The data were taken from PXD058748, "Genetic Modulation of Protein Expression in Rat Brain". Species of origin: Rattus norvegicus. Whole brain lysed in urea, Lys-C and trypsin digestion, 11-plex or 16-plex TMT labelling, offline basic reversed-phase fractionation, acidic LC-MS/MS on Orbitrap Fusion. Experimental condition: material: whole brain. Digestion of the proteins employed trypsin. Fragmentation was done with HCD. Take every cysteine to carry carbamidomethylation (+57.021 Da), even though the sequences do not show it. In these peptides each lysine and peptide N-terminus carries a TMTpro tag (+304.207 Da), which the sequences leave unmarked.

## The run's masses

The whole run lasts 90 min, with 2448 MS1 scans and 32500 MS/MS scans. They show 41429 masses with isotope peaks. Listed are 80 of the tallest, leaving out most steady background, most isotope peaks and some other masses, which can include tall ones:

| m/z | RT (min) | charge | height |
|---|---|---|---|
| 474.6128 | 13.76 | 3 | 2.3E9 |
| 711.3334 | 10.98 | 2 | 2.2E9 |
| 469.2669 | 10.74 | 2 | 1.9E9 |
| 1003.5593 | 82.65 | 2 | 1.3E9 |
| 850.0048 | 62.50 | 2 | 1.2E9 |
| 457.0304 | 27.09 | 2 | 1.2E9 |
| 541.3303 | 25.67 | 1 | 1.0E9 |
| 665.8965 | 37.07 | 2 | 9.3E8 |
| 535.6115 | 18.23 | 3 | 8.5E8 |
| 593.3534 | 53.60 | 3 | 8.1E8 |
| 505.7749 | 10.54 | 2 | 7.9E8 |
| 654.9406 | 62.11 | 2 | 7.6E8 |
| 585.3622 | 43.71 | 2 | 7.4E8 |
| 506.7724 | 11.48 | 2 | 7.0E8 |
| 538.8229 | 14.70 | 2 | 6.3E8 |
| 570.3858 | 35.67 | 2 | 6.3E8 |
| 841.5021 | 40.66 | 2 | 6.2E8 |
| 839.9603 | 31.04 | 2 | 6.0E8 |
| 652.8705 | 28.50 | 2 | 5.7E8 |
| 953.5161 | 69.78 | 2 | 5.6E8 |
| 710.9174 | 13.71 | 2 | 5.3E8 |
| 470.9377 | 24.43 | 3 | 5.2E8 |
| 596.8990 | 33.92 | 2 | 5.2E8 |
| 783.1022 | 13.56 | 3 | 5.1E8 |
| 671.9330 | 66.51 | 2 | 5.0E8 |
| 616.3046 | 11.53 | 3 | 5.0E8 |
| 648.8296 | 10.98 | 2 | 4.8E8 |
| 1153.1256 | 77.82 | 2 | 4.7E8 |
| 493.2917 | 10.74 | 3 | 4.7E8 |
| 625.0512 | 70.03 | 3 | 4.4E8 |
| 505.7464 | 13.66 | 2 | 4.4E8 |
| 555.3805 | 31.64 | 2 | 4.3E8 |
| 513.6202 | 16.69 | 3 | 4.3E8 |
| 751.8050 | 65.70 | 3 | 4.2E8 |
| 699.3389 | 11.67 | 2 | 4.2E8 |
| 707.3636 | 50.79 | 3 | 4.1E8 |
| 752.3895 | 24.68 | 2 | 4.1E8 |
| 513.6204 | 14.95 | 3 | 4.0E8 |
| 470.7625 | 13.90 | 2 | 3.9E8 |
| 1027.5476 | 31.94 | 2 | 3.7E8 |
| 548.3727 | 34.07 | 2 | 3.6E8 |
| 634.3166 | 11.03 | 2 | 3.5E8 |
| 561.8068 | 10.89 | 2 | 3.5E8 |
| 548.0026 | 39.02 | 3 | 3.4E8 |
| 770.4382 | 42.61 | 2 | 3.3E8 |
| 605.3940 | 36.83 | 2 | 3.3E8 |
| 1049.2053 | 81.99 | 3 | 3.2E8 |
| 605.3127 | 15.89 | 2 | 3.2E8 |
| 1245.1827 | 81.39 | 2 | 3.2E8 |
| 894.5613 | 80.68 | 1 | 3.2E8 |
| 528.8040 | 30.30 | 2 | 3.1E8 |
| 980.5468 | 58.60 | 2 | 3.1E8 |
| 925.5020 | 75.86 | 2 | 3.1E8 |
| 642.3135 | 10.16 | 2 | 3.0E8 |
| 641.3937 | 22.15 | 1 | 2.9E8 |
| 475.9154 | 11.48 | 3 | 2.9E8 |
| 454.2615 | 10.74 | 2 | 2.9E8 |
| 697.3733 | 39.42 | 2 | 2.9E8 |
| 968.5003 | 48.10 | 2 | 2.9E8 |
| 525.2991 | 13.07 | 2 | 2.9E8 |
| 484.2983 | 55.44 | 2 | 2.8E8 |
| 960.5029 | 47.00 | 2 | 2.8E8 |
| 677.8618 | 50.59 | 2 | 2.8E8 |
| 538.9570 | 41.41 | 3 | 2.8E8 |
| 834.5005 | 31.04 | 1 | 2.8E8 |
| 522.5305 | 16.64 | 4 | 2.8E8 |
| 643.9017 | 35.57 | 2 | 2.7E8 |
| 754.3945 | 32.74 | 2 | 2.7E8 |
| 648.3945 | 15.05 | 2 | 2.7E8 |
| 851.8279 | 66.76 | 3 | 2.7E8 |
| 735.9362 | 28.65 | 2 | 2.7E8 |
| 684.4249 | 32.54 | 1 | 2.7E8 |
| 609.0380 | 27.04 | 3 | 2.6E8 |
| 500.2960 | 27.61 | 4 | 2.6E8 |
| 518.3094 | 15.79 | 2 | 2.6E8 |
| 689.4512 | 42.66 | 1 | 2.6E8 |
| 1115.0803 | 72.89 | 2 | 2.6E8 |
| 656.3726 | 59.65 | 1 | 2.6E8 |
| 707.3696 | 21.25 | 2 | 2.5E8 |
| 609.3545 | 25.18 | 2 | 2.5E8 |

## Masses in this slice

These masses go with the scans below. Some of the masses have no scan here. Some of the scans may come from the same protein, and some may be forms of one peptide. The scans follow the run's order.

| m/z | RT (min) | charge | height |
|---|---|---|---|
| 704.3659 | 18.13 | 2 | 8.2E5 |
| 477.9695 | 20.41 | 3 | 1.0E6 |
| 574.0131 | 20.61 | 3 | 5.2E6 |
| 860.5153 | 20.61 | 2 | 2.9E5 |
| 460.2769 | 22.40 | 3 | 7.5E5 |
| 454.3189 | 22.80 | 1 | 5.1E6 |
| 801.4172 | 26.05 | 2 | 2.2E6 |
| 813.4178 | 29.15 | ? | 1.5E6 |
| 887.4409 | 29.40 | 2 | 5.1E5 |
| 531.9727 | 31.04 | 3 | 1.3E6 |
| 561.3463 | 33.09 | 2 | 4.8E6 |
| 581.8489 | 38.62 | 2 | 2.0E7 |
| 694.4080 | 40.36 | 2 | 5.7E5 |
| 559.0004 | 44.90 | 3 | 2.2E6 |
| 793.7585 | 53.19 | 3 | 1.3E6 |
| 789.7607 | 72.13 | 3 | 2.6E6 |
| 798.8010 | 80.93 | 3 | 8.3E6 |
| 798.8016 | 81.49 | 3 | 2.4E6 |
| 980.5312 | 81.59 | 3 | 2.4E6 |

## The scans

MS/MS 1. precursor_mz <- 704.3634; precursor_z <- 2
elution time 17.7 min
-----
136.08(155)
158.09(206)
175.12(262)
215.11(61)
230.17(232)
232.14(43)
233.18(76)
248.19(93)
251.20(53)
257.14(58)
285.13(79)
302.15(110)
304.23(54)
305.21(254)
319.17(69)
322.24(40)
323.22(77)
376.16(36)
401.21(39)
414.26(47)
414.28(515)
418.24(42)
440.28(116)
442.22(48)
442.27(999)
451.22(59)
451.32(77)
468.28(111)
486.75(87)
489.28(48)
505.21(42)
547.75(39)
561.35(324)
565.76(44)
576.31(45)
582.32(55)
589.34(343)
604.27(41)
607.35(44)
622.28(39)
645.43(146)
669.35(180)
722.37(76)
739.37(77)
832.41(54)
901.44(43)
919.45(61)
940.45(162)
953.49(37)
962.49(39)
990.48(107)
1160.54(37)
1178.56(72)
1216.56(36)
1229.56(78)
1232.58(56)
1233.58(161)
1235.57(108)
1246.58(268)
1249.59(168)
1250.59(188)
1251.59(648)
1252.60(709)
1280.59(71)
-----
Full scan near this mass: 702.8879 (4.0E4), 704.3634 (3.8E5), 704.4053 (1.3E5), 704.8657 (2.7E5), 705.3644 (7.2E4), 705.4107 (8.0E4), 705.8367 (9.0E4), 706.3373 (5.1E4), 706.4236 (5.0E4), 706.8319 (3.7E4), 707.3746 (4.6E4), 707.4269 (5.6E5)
Matched peaks: 136.08: Y immonium; 158.09: y1-NH3+; 175.12: y1+; 215.11: y2-NH3+; 232.14: y2+; 302.15: y3-NH3+; 305.21: intact tag; 319.17: y3+; 401.21: y4-NH3+; 418.24: y4+; 440.28: a1+; 442.22: y9++; 468.28: b1+; 489.28: y5+; 576.31: y6+; 582.32: b3+; 669.35: b4+; 739.37: y7+; 832.41: b5+; 901.44: b6-H2O+; 919.45: b6+; 940.45: y10+; 962.49: a7+; 990.48: b7+
Rank 1: YGGSYSAVSGR (0.99)
Protein: Calcium-activated potassium channel subunit alpha-1 (Kcnma1, Q62976)

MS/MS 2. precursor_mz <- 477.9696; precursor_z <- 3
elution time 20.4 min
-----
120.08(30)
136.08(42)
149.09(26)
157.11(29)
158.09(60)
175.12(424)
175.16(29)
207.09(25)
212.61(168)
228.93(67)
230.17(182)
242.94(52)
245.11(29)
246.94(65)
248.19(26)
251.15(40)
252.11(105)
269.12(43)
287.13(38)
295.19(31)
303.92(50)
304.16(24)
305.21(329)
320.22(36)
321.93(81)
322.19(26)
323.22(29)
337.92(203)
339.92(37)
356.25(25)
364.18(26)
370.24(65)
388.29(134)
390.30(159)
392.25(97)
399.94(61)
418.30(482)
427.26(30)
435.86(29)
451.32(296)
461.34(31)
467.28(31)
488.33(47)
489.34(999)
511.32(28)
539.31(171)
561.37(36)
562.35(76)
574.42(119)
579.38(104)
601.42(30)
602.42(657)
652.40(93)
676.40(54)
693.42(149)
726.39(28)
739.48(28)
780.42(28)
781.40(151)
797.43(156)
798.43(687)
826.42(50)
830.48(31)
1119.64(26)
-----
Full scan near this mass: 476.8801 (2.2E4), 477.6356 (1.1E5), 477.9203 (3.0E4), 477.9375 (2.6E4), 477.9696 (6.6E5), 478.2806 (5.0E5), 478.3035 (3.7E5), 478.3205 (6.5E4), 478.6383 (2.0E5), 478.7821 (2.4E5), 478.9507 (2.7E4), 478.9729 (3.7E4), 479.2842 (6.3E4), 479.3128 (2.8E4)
Matched peaks: 251.15: internal LH; 252.11: internal HN; 305.21: intact tag; 322.19: internal ALH; 370.24: b4++; 390.30: a1+; 418.30: b1+; 427.26: b5++; 451.32: y1+; 461.34: a2+; 489.34: b2+; 561.37: y2-H2O+; 562.35: y2-NH3+; 574.42: a3+; 579.38: y2+; 602.42: b3+; 676.40: y3-NH3+; 693.42: y3+; 739.48: b4+; 830.48: y4+
Rank 1: IALHNQK (0.99)
Protein: CREB-regulated transcription coactivator 1 (Crtc1, Q157S1)

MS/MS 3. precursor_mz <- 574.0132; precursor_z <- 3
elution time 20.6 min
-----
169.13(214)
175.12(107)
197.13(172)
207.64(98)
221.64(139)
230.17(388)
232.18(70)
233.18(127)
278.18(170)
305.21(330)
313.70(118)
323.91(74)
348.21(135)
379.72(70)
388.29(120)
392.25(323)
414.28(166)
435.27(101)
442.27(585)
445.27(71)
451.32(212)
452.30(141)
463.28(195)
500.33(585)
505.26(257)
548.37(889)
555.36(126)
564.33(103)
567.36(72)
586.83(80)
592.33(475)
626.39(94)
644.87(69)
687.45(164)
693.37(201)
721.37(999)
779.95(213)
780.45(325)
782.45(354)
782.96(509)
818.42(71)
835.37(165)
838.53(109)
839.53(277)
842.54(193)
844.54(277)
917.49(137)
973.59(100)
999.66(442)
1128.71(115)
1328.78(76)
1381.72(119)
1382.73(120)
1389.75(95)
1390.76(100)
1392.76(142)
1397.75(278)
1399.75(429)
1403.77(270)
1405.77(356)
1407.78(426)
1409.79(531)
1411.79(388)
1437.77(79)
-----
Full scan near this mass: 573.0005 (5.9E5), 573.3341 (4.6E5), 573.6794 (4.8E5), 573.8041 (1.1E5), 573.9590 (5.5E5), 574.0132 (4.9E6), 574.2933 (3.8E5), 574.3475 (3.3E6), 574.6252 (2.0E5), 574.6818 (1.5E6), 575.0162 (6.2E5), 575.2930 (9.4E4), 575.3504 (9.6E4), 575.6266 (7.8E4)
Matched peaks: 305.21: intact tag; 392.25: b1+; 445.27: b2-H2O+; 451.32: y1+; 452.30: internal PVVR; 463.28: b2+; 500.33: y6++; 548.37: y2+; 564.33: a3+; 586.83: b8++; 592.33: b3+; 687.45: y3-NH3+; 693.37: a4+; 721.37: b4+; 818.42: b5+; 917.49: b6+; 999.66: y6+; 1128.71: y7+; 1328.78: y9+
Rank 1: SAEEPVVRPK (0.99)
Protein: RING-type E3 ubiquitin transferase (Pja1, A0A8I6AEG5)

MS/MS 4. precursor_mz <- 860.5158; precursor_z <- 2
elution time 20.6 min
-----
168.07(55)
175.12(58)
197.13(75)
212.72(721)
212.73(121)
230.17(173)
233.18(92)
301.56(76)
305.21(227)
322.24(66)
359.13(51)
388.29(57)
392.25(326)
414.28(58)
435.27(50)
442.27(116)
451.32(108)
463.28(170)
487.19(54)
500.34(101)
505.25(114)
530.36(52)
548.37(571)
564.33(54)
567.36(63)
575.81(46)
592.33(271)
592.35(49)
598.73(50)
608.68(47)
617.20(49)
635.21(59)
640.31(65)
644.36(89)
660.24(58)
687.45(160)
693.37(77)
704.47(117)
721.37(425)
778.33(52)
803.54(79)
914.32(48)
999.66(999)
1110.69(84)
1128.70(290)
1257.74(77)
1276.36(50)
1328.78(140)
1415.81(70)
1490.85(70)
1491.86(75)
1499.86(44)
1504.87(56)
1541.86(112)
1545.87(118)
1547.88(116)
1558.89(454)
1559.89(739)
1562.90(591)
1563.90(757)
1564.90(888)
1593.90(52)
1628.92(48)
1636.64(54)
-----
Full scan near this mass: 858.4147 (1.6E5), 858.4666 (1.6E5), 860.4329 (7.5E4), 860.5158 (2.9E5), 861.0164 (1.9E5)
Same neutral mass as scan 3, at another charge and at about the same time. Shared peaks include scan 3's b3+, b4+, y1+, y2+, y6+, y6++, y7+ and y9+.
Matched peaks: 305.21: intact tag; 392.25: b1+; 451.32: y1+; 463.28: b2+; 500.34: y6++; 530.36: y2-H2O+; 548.37: y2+; 564.33: a3+; 592.33: b3+; 687.45: y3-NH3+; 693.37: a4+; 704.47: y3+; 721.37: b4+; 803.54: y4+; 999.66: y6+; 1110.69: y7-H2O+; 1128.70: y7+; 1257.74: y8+; 1328.78: y9+
Rank 1: SAEEPVVRPK (0.99)
Protein: RING-type E3 ubiquitin transferase (Pja1, A0A8I6AEG5)

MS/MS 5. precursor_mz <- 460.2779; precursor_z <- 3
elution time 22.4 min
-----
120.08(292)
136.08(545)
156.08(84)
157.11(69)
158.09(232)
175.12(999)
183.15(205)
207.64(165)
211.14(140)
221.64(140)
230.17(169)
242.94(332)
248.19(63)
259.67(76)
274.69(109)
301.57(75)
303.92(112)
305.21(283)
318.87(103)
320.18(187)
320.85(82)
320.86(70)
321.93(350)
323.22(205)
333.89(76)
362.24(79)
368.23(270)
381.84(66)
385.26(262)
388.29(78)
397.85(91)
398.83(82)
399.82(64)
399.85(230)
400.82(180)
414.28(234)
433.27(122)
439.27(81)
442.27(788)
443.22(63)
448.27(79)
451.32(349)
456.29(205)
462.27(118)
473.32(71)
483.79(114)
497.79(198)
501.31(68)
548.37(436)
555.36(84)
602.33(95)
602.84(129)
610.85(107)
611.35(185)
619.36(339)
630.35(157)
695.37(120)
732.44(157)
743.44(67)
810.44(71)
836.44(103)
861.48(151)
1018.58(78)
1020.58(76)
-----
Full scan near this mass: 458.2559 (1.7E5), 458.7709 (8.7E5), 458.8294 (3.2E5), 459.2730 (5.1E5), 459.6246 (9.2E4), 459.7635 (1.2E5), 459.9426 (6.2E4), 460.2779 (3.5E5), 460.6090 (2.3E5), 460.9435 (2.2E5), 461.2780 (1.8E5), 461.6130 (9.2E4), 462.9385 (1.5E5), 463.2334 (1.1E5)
Matched peaks: 136.08: Y immonium; 157.11: y1-H2O+; 158.09: y1-NH3+; 175.12: y1+; 259.67: b2++; 305.21: intact tag; 362.24: b1+; 368.23: y3-NH3+; 385.26: y3+; 439.27: y4-NH3+; 456.29: y4+; 462.27: b5++; 497.79: b6++; 501.31: b2-NH3+; 602.33: y5-NH3+; 619.36: y5+; 630.35: b3-NH3+; 732.44: y6+; 743.44: b4-NH3+; 861.48: y7+
Rank 1: GREIYAPIR (0.99)
Protein: Inactive hydroxysteroid dehydrogenase-like protein 1 (Hsdl1, Q4V8B7)

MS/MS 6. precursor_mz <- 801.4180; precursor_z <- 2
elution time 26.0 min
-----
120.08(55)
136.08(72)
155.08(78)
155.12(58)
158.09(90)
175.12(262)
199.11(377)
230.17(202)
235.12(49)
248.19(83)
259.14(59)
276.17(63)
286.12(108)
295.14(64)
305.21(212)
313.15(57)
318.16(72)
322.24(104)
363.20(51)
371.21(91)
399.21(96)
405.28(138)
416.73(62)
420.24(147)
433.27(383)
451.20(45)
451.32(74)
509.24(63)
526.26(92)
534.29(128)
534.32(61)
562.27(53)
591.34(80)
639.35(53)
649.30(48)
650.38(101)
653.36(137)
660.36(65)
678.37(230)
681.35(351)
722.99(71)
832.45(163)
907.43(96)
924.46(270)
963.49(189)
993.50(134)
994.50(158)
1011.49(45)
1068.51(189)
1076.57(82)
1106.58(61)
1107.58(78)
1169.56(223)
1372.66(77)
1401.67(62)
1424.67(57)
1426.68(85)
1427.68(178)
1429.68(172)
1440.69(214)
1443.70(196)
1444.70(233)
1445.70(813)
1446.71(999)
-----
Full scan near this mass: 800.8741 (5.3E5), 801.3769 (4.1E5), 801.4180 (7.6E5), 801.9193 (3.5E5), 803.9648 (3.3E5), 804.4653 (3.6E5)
Matched peaks: 136.08: Y immonium; 158.09: y1-NH3+; 175.12: y1+; 259.14: y2-NH3+; 276.17: y2+; 286.12: internal PGM; 305.21: intact tag; 363.20: y3+; 399.21: internal PGMI; 405.28: a1+; 433.27: b1+; 509.24: y4-NH3+; 526.26: y4+; 534.32: b2+; 562.27: internal PGMIY; 591.34: b3+; 639.35: y5+; 649.30: internal PGMIYS; 650.38: a4+; 660.36: b4-H2O+; 678.37: b4+; 832.45: b6+; 907.43: y8-NH3+; 924.46: y8+; 963.49: b7+; 1011.49: y9+; 1068.51: y10+; 1076.57: b8+; 1169.56: y11+
Rank 1: QTGSPGMIYSTR (0.99)
Protein: Voltage-gated potassium channel subunit beta-2 (Kcnab2, P62483)

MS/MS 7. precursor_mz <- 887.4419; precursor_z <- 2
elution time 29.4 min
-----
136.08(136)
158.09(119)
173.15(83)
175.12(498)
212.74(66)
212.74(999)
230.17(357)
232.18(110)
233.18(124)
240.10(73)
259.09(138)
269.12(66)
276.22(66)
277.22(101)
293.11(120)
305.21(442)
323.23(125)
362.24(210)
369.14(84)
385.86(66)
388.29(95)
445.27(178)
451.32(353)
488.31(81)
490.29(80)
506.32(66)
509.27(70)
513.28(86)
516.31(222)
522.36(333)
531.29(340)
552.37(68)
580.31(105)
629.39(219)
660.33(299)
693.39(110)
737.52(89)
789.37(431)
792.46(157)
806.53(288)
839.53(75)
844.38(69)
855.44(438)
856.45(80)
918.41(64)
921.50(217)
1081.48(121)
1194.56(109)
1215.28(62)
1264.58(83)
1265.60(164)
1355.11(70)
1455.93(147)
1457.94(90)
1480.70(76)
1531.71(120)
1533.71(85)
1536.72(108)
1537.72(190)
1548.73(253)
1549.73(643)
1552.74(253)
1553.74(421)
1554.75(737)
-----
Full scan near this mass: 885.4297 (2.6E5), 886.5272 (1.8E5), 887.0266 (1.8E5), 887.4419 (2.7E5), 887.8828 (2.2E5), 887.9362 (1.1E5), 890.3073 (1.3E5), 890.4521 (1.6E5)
Matched peaks: 136.08: Y immonium; 158.09: y1-NH3+; 175.12: y1+; 305.21: intact tag; 362.24: b1+; 445.27: b2-CH4SO+; 509.27: b2+; 513.28: y4-H2O+; 516.31: b3-CH4SO+; 531.29: y4+; 580.31: b3+; 629.39: b4-CH4SO+; 660.33: y5+; 693.39: b4+; 789.37: y6+; 792.46: b5-CH4SO+; 855.44: precursor-CH4SO++; 856.45: b5+; 918.41: y7+; 921.50: b6-CH4SO+; 1081.48: y8+; 1194.56: y9+; 1265.60: y10+
Rank 1: GM[+15.9949]ALYEEEQVER (0.90)
Protein: Rabphilin-3A (Rph3a, P47709)

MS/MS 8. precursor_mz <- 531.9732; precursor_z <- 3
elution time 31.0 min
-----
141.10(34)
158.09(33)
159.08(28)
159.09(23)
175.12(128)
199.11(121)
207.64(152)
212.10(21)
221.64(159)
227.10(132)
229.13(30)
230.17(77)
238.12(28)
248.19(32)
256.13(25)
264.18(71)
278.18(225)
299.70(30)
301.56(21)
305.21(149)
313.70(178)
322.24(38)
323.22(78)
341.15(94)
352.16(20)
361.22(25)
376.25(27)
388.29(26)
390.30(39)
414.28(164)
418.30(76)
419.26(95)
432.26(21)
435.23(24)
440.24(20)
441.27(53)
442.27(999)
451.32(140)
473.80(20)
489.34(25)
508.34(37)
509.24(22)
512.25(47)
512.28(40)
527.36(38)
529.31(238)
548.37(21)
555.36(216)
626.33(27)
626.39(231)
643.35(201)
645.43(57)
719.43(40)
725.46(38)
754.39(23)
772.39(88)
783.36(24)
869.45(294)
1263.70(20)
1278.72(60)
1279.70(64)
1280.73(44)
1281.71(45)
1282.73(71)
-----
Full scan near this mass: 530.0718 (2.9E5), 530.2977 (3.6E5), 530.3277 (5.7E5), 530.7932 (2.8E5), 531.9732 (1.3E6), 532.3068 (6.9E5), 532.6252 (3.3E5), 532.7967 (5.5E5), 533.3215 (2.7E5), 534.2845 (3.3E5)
Matched peaks: 158.09: y1-NH3+; 159.08: internal AS; 175.12: y1+; 199.11: internal PE-CO; 212.10: internal NP; 221.64: b1++; 227.10: internal PE; 238.12: internal PAS-H2O; 256.13: internal PAS; 278.18: b2++; 305.21: intact tag; 313.70: b3++; 341.15: internal PEN; 361.22: y3+; 414.28: a1+; 432.26: y4+; 435.23: y8++; 442.27: b1+; 509.24: internal PENPA; 512.28: y5-NH3+; 527.36: a2+; 529.31: y5+; 555.36: b2+; 626.33: y6-NH3+; 626.39: b3+; 643.35: y6+; 725.46: b4+; 754.39: y7-H2O+; 772.39: y7+; 869.45: y8+
Rank 1: HLAVPENPASVR (0.99)
Protein: Neuropeptide Y receptor type 5 (Npy5r, Q63634)

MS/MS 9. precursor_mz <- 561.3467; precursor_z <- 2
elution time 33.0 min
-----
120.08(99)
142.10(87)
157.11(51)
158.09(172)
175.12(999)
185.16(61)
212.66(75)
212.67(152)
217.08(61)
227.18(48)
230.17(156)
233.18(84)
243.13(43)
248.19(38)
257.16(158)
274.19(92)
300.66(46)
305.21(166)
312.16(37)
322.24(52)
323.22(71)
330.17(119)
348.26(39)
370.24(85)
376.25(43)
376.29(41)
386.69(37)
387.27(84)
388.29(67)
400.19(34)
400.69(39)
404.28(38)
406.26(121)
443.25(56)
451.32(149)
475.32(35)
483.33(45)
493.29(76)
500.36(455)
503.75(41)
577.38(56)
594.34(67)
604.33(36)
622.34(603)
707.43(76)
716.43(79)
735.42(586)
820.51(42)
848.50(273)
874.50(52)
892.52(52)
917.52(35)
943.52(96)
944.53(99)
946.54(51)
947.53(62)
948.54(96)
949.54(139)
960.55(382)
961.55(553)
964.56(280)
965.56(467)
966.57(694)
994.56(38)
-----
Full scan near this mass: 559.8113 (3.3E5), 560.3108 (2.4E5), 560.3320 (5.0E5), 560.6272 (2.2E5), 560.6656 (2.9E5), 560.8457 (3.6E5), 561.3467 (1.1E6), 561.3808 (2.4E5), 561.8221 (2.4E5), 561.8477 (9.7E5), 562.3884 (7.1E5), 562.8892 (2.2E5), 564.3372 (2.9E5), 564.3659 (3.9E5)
Matched peaks: 157.11: y1-H2O+; 158.09: y1-NH3+; 175.12: y1+; 217.08: internal SE; 227.18: internal LL; 243.13: internal EL; 257.16: y2-NH3+; 274.19: y2+; 305.21: intact tag; 312.16: internal SEL-H2O; 330.17: internal SEL; 370.24: y3-NH3+; 387.27: y3+; 406.26: b1+; 443.25: internal SELL; 483.33: y4-NH3+; 493.29: b2+; 500.36: y4+; 594.34: a3+; 604.33: b3-H2O+; 622.34: b3+; 707.43: a4+; 716.43: y6+; 735.42: b4+; 820.51: a5+; 848.50: b5+
Rank 1: TSELLVR (0.99)
Protein: Protein DPCD (Dpcd, Q6AYM4)

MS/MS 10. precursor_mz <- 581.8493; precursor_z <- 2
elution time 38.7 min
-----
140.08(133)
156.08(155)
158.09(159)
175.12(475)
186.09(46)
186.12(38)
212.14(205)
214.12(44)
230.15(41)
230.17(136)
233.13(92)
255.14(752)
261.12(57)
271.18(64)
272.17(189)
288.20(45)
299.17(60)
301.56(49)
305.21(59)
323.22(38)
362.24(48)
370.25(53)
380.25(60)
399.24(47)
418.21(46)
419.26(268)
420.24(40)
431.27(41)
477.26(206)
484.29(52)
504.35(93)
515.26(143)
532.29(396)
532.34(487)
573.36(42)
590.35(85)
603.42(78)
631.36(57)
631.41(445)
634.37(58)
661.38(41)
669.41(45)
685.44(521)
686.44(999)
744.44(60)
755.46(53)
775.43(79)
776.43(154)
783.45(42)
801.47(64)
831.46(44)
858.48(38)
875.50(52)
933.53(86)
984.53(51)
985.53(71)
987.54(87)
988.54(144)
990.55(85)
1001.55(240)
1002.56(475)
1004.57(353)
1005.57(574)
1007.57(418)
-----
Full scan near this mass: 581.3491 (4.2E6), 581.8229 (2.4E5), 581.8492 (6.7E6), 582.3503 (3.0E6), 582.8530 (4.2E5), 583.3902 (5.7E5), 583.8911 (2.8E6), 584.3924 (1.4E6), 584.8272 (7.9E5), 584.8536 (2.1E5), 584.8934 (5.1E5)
Matched peaks: 158.09: y1-NH3+; 175.12: y1+; 271.18: y2-NH3+; 288.20: y2+; 305.21: intact tag; 419.26: b1+; 504.35: a2+; 515.26: y4-NH3+; 532.29: y4+; 532.34: b2+; 603.42: a3+; 631.36: y5+; 631.41: b3+; 744.44: y6+; 875.50: b5+
Rank 1: NLVM[+15.9949]PLR (0.85) / NLVPM[+15.9949]LR (0.10)
The order of two neighbouring residues is in doubt.
Protein: Calcium-activated potassium channel subunit alpha-1 (Kcnma1, Q62976)

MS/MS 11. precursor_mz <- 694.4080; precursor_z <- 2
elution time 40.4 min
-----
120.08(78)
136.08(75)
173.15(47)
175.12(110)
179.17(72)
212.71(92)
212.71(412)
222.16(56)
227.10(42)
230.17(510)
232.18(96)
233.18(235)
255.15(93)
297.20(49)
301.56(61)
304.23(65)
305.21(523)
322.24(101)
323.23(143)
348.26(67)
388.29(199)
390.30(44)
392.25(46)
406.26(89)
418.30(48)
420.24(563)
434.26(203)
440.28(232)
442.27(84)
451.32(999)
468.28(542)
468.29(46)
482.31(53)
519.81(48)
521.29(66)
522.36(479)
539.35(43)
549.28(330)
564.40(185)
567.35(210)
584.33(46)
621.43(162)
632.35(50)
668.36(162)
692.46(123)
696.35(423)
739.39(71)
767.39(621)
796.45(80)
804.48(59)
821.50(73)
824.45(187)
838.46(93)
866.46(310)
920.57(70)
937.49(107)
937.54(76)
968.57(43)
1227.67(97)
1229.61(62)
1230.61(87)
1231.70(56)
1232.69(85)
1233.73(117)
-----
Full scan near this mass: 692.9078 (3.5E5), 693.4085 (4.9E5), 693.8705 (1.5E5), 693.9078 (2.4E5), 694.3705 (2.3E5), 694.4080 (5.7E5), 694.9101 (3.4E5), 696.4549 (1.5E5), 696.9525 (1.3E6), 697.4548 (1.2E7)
Matched peaks: 120.08: F immonium; 305.21: intact tag; 392.25: a1+; 420.24: b1+; 451.32: y1+; 521.29: a2+; 522.36: y2+; 549.28: b2+; 621.43: y3+; 668.36: a3+; 692.46: y4+; 696.35: b3+; 739.39: a4+; 767.39: b4+; 838.46: a5+; 866.46: b5+; 937.49: b6+; 968.57: y6+
Rank 1: DEFAVAK (0.99)
Protein: Alpha-2-macroglobulin (A2m, P06238)

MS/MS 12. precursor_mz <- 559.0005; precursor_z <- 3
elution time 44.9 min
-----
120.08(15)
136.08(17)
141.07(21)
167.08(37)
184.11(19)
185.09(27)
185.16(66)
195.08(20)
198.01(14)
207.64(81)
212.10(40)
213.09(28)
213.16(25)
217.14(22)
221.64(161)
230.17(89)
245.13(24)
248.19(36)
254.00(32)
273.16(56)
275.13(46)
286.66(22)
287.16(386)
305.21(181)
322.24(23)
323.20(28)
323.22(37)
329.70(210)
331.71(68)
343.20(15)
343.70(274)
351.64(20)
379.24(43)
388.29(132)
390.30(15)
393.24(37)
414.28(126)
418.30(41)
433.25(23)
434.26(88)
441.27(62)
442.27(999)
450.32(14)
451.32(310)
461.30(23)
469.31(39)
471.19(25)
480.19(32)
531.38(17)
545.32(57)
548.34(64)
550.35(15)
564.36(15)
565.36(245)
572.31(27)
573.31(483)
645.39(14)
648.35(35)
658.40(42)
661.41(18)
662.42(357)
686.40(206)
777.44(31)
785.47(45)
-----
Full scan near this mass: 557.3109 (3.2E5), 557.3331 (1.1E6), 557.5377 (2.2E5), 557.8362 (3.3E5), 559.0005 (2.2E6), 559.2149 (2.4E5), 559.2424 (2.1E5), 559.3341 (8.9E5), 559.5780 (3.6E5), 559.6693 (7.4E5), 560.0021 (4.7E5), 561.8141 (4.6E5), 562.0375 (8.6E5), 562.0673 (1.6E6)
Matched peaks: 184.11: internal PN-CO; 185.09: internal DP-CO; 185.16: internal LV-CO; 212.10: internal PN; 213.09: internal DP; 213.16: internal LV; 217.14: internal ML-CO; 221.64: b1++; 245.13: internal ML; 287.16: b2++; 305.21: intact tag; 323.20: y3-NH3++; 331.71: y3++; 343.70: b3++; 393.24: b4++; 414.28: a1+; 441.27: internal LVLD; 442.27: b1+; 451.32: y1+; 545.32: a2+; 548.34: y2-NH3+; 565.36: y2+; 573.31: b2+; 645.39: y3-NH3+; 658.40: a3+; 662.42: y3+; 686.40: b3+; 777.44: y4+; 785.47: b4+
Rank 1: HMLVLDPNK (0.99)
Protein: Serine/threonine-protein kinase SIK3 (Sik3, M0RD40)

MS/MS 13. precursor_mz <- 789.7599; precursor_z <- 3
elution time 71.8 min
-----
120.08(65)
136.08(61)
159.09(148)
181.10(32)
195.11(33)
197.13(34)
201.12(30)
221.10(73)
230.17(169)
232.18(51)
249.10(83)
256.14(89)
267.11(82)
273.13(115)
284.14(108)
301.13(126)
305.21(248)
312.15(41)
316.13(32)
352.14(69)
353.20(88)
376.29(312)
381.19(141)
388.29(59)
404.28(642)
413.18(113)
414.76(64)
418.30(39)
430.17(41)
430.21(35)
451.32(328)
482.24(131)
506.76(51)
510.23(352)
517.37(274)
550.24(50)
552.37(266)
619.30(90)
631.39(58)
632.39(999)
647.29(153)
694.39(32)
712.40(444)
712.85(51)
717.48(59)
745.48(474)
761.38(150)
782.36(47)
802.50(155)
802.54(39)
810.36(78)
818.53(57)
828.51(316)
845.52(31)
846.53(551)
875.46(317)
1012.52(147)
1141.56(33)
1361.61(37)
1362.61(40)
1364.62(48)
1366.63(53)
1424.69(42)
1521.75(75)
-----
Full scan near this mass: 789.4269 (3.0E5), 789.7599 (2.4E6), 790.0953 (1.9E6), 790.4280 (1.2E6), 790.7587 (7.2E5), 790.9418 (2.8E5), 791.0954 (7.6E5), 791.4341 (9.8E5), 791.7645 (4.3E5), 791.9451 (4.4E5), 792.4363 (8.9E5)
Matched peaks: 136.08: Y immonium; 159.09: W immonium; 195.11: internal PP; 249.10: internal EH-H2O; 256.14: internal PW-CO; 267.11: internal EH; 273.13: internal HY-CO; 284.14: internal PW; 301.13: internal HY; 305.21: intact tag; 316.13: internal WE; 376.29: a1+; 381.19: internal PPW; 404.28: b1+; 413.18: internal PWE; 430.17: internal EHY; 451.32: y1+; 482.24: internal TPPW; 506.76: y5++; 510.23: internal PPWE; 517.37: b2+; 550.24: internal PWEH; 552.37: y2+; 632.39: b3+; 647.29: internal PPWEH; 694.39: y3-H2O+; 712.40: y3+; 712.85: y8++; 717.48: a4+; 745.48: b4+; 761.38: y9++; 810.36: internal PPWEHY; 818.53: a5+; 828.51: b5-H2O+; 846.53: b5+; 875.46: y4+; 1012.52: y5+; 1141.56: y6+; 1424.69: y8+; 1521.75: y9+
Rank 1: VIDLTPPWEHYCTK (0.99)
Protein: Auxilin (Dnajc6, A0A8I6AMT9)

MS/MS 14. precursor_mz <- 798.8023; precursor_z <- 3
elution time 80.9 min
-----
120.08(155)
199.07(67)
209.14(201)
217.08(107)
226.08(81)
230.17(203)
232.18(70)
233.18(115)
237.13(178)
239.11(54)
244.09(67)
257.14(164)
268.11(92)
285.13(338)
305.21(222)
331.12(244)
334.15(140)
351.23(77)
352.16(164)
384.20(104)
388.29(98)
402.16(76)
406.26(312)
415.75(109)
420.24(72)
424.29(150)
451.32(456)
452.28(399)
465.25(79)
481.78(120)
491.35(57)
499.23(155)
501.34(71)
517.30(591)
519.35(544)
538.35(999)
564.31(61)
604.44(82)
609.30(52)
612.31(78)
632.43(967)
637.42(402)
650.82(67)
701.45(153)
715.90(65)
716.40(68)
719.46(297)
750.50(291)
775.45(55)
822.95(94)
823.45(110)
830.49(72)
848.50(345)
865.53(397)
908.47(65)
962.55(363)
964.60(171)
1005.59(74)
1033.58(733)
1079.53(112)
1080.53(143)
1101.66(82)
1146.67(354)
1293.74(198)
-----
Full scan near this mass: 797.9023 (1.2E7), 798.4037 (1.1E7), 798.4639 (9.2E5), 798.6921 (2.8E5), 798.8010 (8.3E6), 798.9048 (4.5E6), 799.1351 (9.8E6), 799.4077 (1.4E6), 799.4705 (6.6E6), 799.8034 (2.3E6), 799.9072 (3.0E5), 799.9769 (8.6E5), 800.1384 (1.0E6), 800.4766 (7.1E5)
Matched peaks: 120.08: F immonium; 199.07: internal SE-H2O; 209.14: internal HV-CO; 217.08: internal SE; 226.08: internal EN-H2O; 237.13: internal HV; 244.09: internal EN; 257.14: internal FH-CO; 285.13: internal FH; 305.21: intact tag; 331.12: internal SEN; 352.16: internal HVD; 384.20: internal FHV; 402.16: internal SENA; 406.26: b1+; 451.32: y1+; 465.25: internal HVDL; 491.35: a2+; 499.23: internal FHVD; 501.34: b2-H2O+; 519.35: b2+; 538.35: y2+; 604.44: a3+; 632.43: b3+; 637.42: y3+; 701.45: b4-H2O+; 715.90: b10++; 716.40: b10++ iso1; 719.46: b4+; 750.50: y4+; 822.95: b12++; 823.45: b12++ iso1; 830.49: b5-H2O+; 848.50: b5+; 865.53: y5+; 962.55: b6+; 964.60: y6+; 1005.59: a7+; 1033.58: b7+; 1101.66: y7+; 1146.67: b8+; 1293.74: b9+
Rank 1: TLISENAIFHVDLVSK (0.99)
Protein: Leucine--tRNA ligase, cytoplasmic (Lars1, Q5PPJ6)

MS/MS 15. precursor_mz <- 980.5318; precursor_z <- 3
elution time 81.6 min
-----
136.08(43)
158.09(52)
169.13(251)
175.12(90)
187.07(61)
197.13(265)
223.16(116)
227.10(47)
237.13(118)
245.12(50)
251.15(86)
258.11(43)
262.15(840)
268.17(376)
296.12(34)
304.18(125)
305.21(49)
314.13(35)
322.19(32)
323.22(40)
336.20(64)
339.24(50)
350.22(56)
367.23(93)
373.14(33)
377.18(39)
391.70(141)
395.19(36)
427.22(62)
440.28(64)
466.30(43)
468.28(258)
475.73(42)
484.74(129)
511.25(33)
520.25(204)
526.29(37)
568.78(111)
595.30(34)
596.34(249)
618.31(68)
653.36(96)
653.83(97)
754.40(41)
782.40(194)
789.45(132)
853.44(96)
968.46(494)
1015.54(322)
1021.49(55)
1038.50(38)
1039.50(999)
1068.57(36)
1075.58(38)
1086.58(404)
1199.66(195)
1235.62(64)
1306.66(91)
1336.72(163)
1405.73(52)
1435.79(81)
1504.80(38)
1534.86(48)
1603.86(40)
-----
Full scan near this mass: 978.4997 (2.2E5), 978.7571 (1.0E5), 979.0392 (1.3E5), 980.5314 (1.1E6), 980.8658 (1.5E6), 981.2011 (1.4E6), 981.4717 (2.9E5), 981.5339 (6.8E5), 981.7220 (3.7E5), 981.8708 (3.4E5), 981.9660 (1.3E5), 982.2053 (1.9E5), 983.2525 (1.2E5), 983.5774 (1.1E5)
Matched peaks: 136.08: Y immonium; 158.09: y1-NH3+; 169.13: internal PV-CO; 175.12: y1+; 187.07: internal GE; 197.13: internal PV; 223.16: internal HI-CO; 227.10: internal PE; 237.13: internal VH; 245.12: y2-NH3+; 251.15: internal HI; 258.11: internal GEA; 262.15: y2+; 268.17: internal APV; 296.12: internal PES-H2O; 305.21: intact tag; 314.13: internal PES; 322.19: internal HIA; 336.20: internal VVH; 350.22: internal VHI; 367.23: internal PVAV; 373.14: internal GEAD; 377.18: y3+; 440.28: a1+; 466.30: internal PVAVV; 468.28: b1+; 526.29: internal PESVL; 596.34: b2+; 653.36: b3+; 754.40: a4+; 782.40: b4+; 789.45: y7+; 853.44: b5+; 968.46: b6+; 1015.54: y9+; 1021.49: b7-H2O+; 1039.50: b7+; 1068.57: y10-H2O+; 1086.58: y10+; 1199.66: y11+; 1235.62: b9+; 1306.66: b10+; 1336.72: y12+; 1405.73: b11+; 1435.79: y13+; 1504.80: b12+; 1534.86: y14+; 1603.86: b13+
Rank 1: YQGEADAPVAVVVHIAPESVLIDSR (0.99)
Protein: Zinc phosphodiesterase ELAC protein 2 (Elac2, Q8CGS5)

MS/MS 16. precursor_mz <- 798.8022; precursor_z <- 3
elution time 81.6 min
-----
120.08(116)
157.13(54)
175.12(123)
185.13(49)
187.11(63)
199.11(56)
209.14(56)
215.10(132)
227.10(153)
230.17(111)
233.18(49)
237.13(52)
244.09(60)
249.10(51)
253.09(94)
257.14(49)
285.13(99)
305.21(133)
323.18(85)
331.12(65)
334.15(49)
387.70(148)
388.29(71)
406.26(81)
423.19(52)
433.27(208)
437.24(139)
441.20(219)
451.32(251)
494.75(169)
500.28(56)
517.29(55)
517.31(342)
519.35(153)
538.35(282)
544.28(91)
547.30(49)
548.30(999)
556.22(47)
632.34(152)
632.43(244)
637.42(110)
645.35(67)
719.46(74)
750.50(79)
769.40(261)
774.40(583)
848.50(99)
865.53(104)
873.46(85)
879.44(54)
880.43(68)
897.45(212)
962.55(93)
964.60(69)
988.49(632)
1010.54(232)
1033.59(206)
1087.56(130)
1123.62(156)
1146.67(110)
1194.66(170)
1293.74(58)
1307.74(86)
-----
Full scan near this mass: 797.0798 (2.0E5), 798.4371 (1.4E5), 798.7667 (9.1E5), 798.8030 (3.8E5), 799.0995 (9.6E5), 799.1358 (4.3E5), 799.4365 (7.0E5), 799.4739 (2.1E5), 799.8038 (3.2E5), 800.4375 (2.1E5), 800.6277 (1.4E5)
Same precursor as scan 14. Shared peaks include that scan's b8+, b9+, y1+, y2+, y3+, y4+, y5+ and y6+.
Matched peaks: 120.08: F immonium; 305.21: intact tag; 331.12: internal SEN; 406.26: b1+; 433.27: y5++; 451.32: y1+; 519.35: b2+; 538.35: y2+; 632.43: b3+; 637.42: y3+; 719.46: b4+; 750.50: y4+; 848.50: b5+; 865.53: y5+; 962.55: b6+; 964.60: y6+; 1033.59: b7+; 1146.67: b8+; 1293.74: b9+
Rank 1: TLISENAIFHVDLVSK (0.99)
Protein: Leucine--tRNA ligase, cytoplasmic (Lars1, Q5PPJ6)

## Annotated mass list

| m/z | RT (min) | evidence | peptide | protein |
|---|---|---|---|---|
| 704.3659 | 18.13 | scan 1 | YGGSYSAVSGR | Kcnma1 |
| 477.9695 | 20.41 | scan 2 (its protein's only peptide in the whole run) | IALHNQK | Crtc1 (rests on one peptide) |
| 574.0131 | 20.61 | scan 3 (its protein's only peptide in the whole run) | SAEEPVVRPK | Pja1 (rests on one peptide) |
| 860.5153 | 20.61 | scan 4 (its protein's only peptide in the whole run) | SAEEPVVRPK | Pja1 (rests on one peptide) |
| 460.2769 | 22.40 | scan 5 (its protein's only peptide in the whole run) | GREIYAPIR | Hsdl1 (rests on one peptide) |
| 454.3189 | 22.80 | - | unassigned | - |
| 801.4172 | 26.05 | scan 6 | QTGSPGMIYSTR | Kcnab2 |
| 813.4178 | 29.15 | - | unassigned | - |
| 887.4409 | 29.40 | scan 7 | GM[+15.9949]ALYEEEQVER | Rph3a |
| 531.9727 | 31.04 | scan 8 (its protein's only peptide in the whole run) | HLAVPENPASVR | Npy5r (rests on one peptide) |
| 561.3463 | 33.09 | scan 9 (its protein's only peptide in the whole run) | TSELLVR | Dpcd (rests on one peptide) |
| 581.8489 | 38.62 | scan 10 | NLVM[+15.9949]PLR | Kcnma1 |
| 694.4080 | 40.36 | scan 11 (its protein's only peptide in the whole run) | DEFAVAK | A2m (rests on one peptide) |
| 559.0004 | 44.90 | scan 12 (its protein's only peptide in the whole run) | HMLVLDPNK | Sik3 (rests on one peptide) |
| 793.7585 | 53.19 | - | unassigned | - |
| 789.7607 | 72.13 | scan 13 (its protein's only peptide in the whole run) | VIDLTPPWEHYCTK | Dnajc6 (rests on one peptide) |
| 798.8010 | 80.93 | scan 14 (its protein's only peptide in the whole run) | TLISENAIFHVDLVSK | Lars1 (rests on one peptide) |
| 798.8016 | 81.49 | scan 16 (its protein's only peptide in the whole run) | TLISENAIFHVDLVSK | Lars1 (rests on one peptide) |
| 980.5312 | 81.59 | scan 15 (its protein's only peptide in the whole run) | YQGEADAPVAVVVHIAPESVLIDSR | Elac2 (rests on one peptide) |

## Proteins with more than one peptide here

- Scans 1 and 10: 2 peptides of Calcium-activated potassium channel subunit alpha-1 (Kcnma1, Q62976). These scans cover residues 398-408 and 806-812 of its 1209 residues.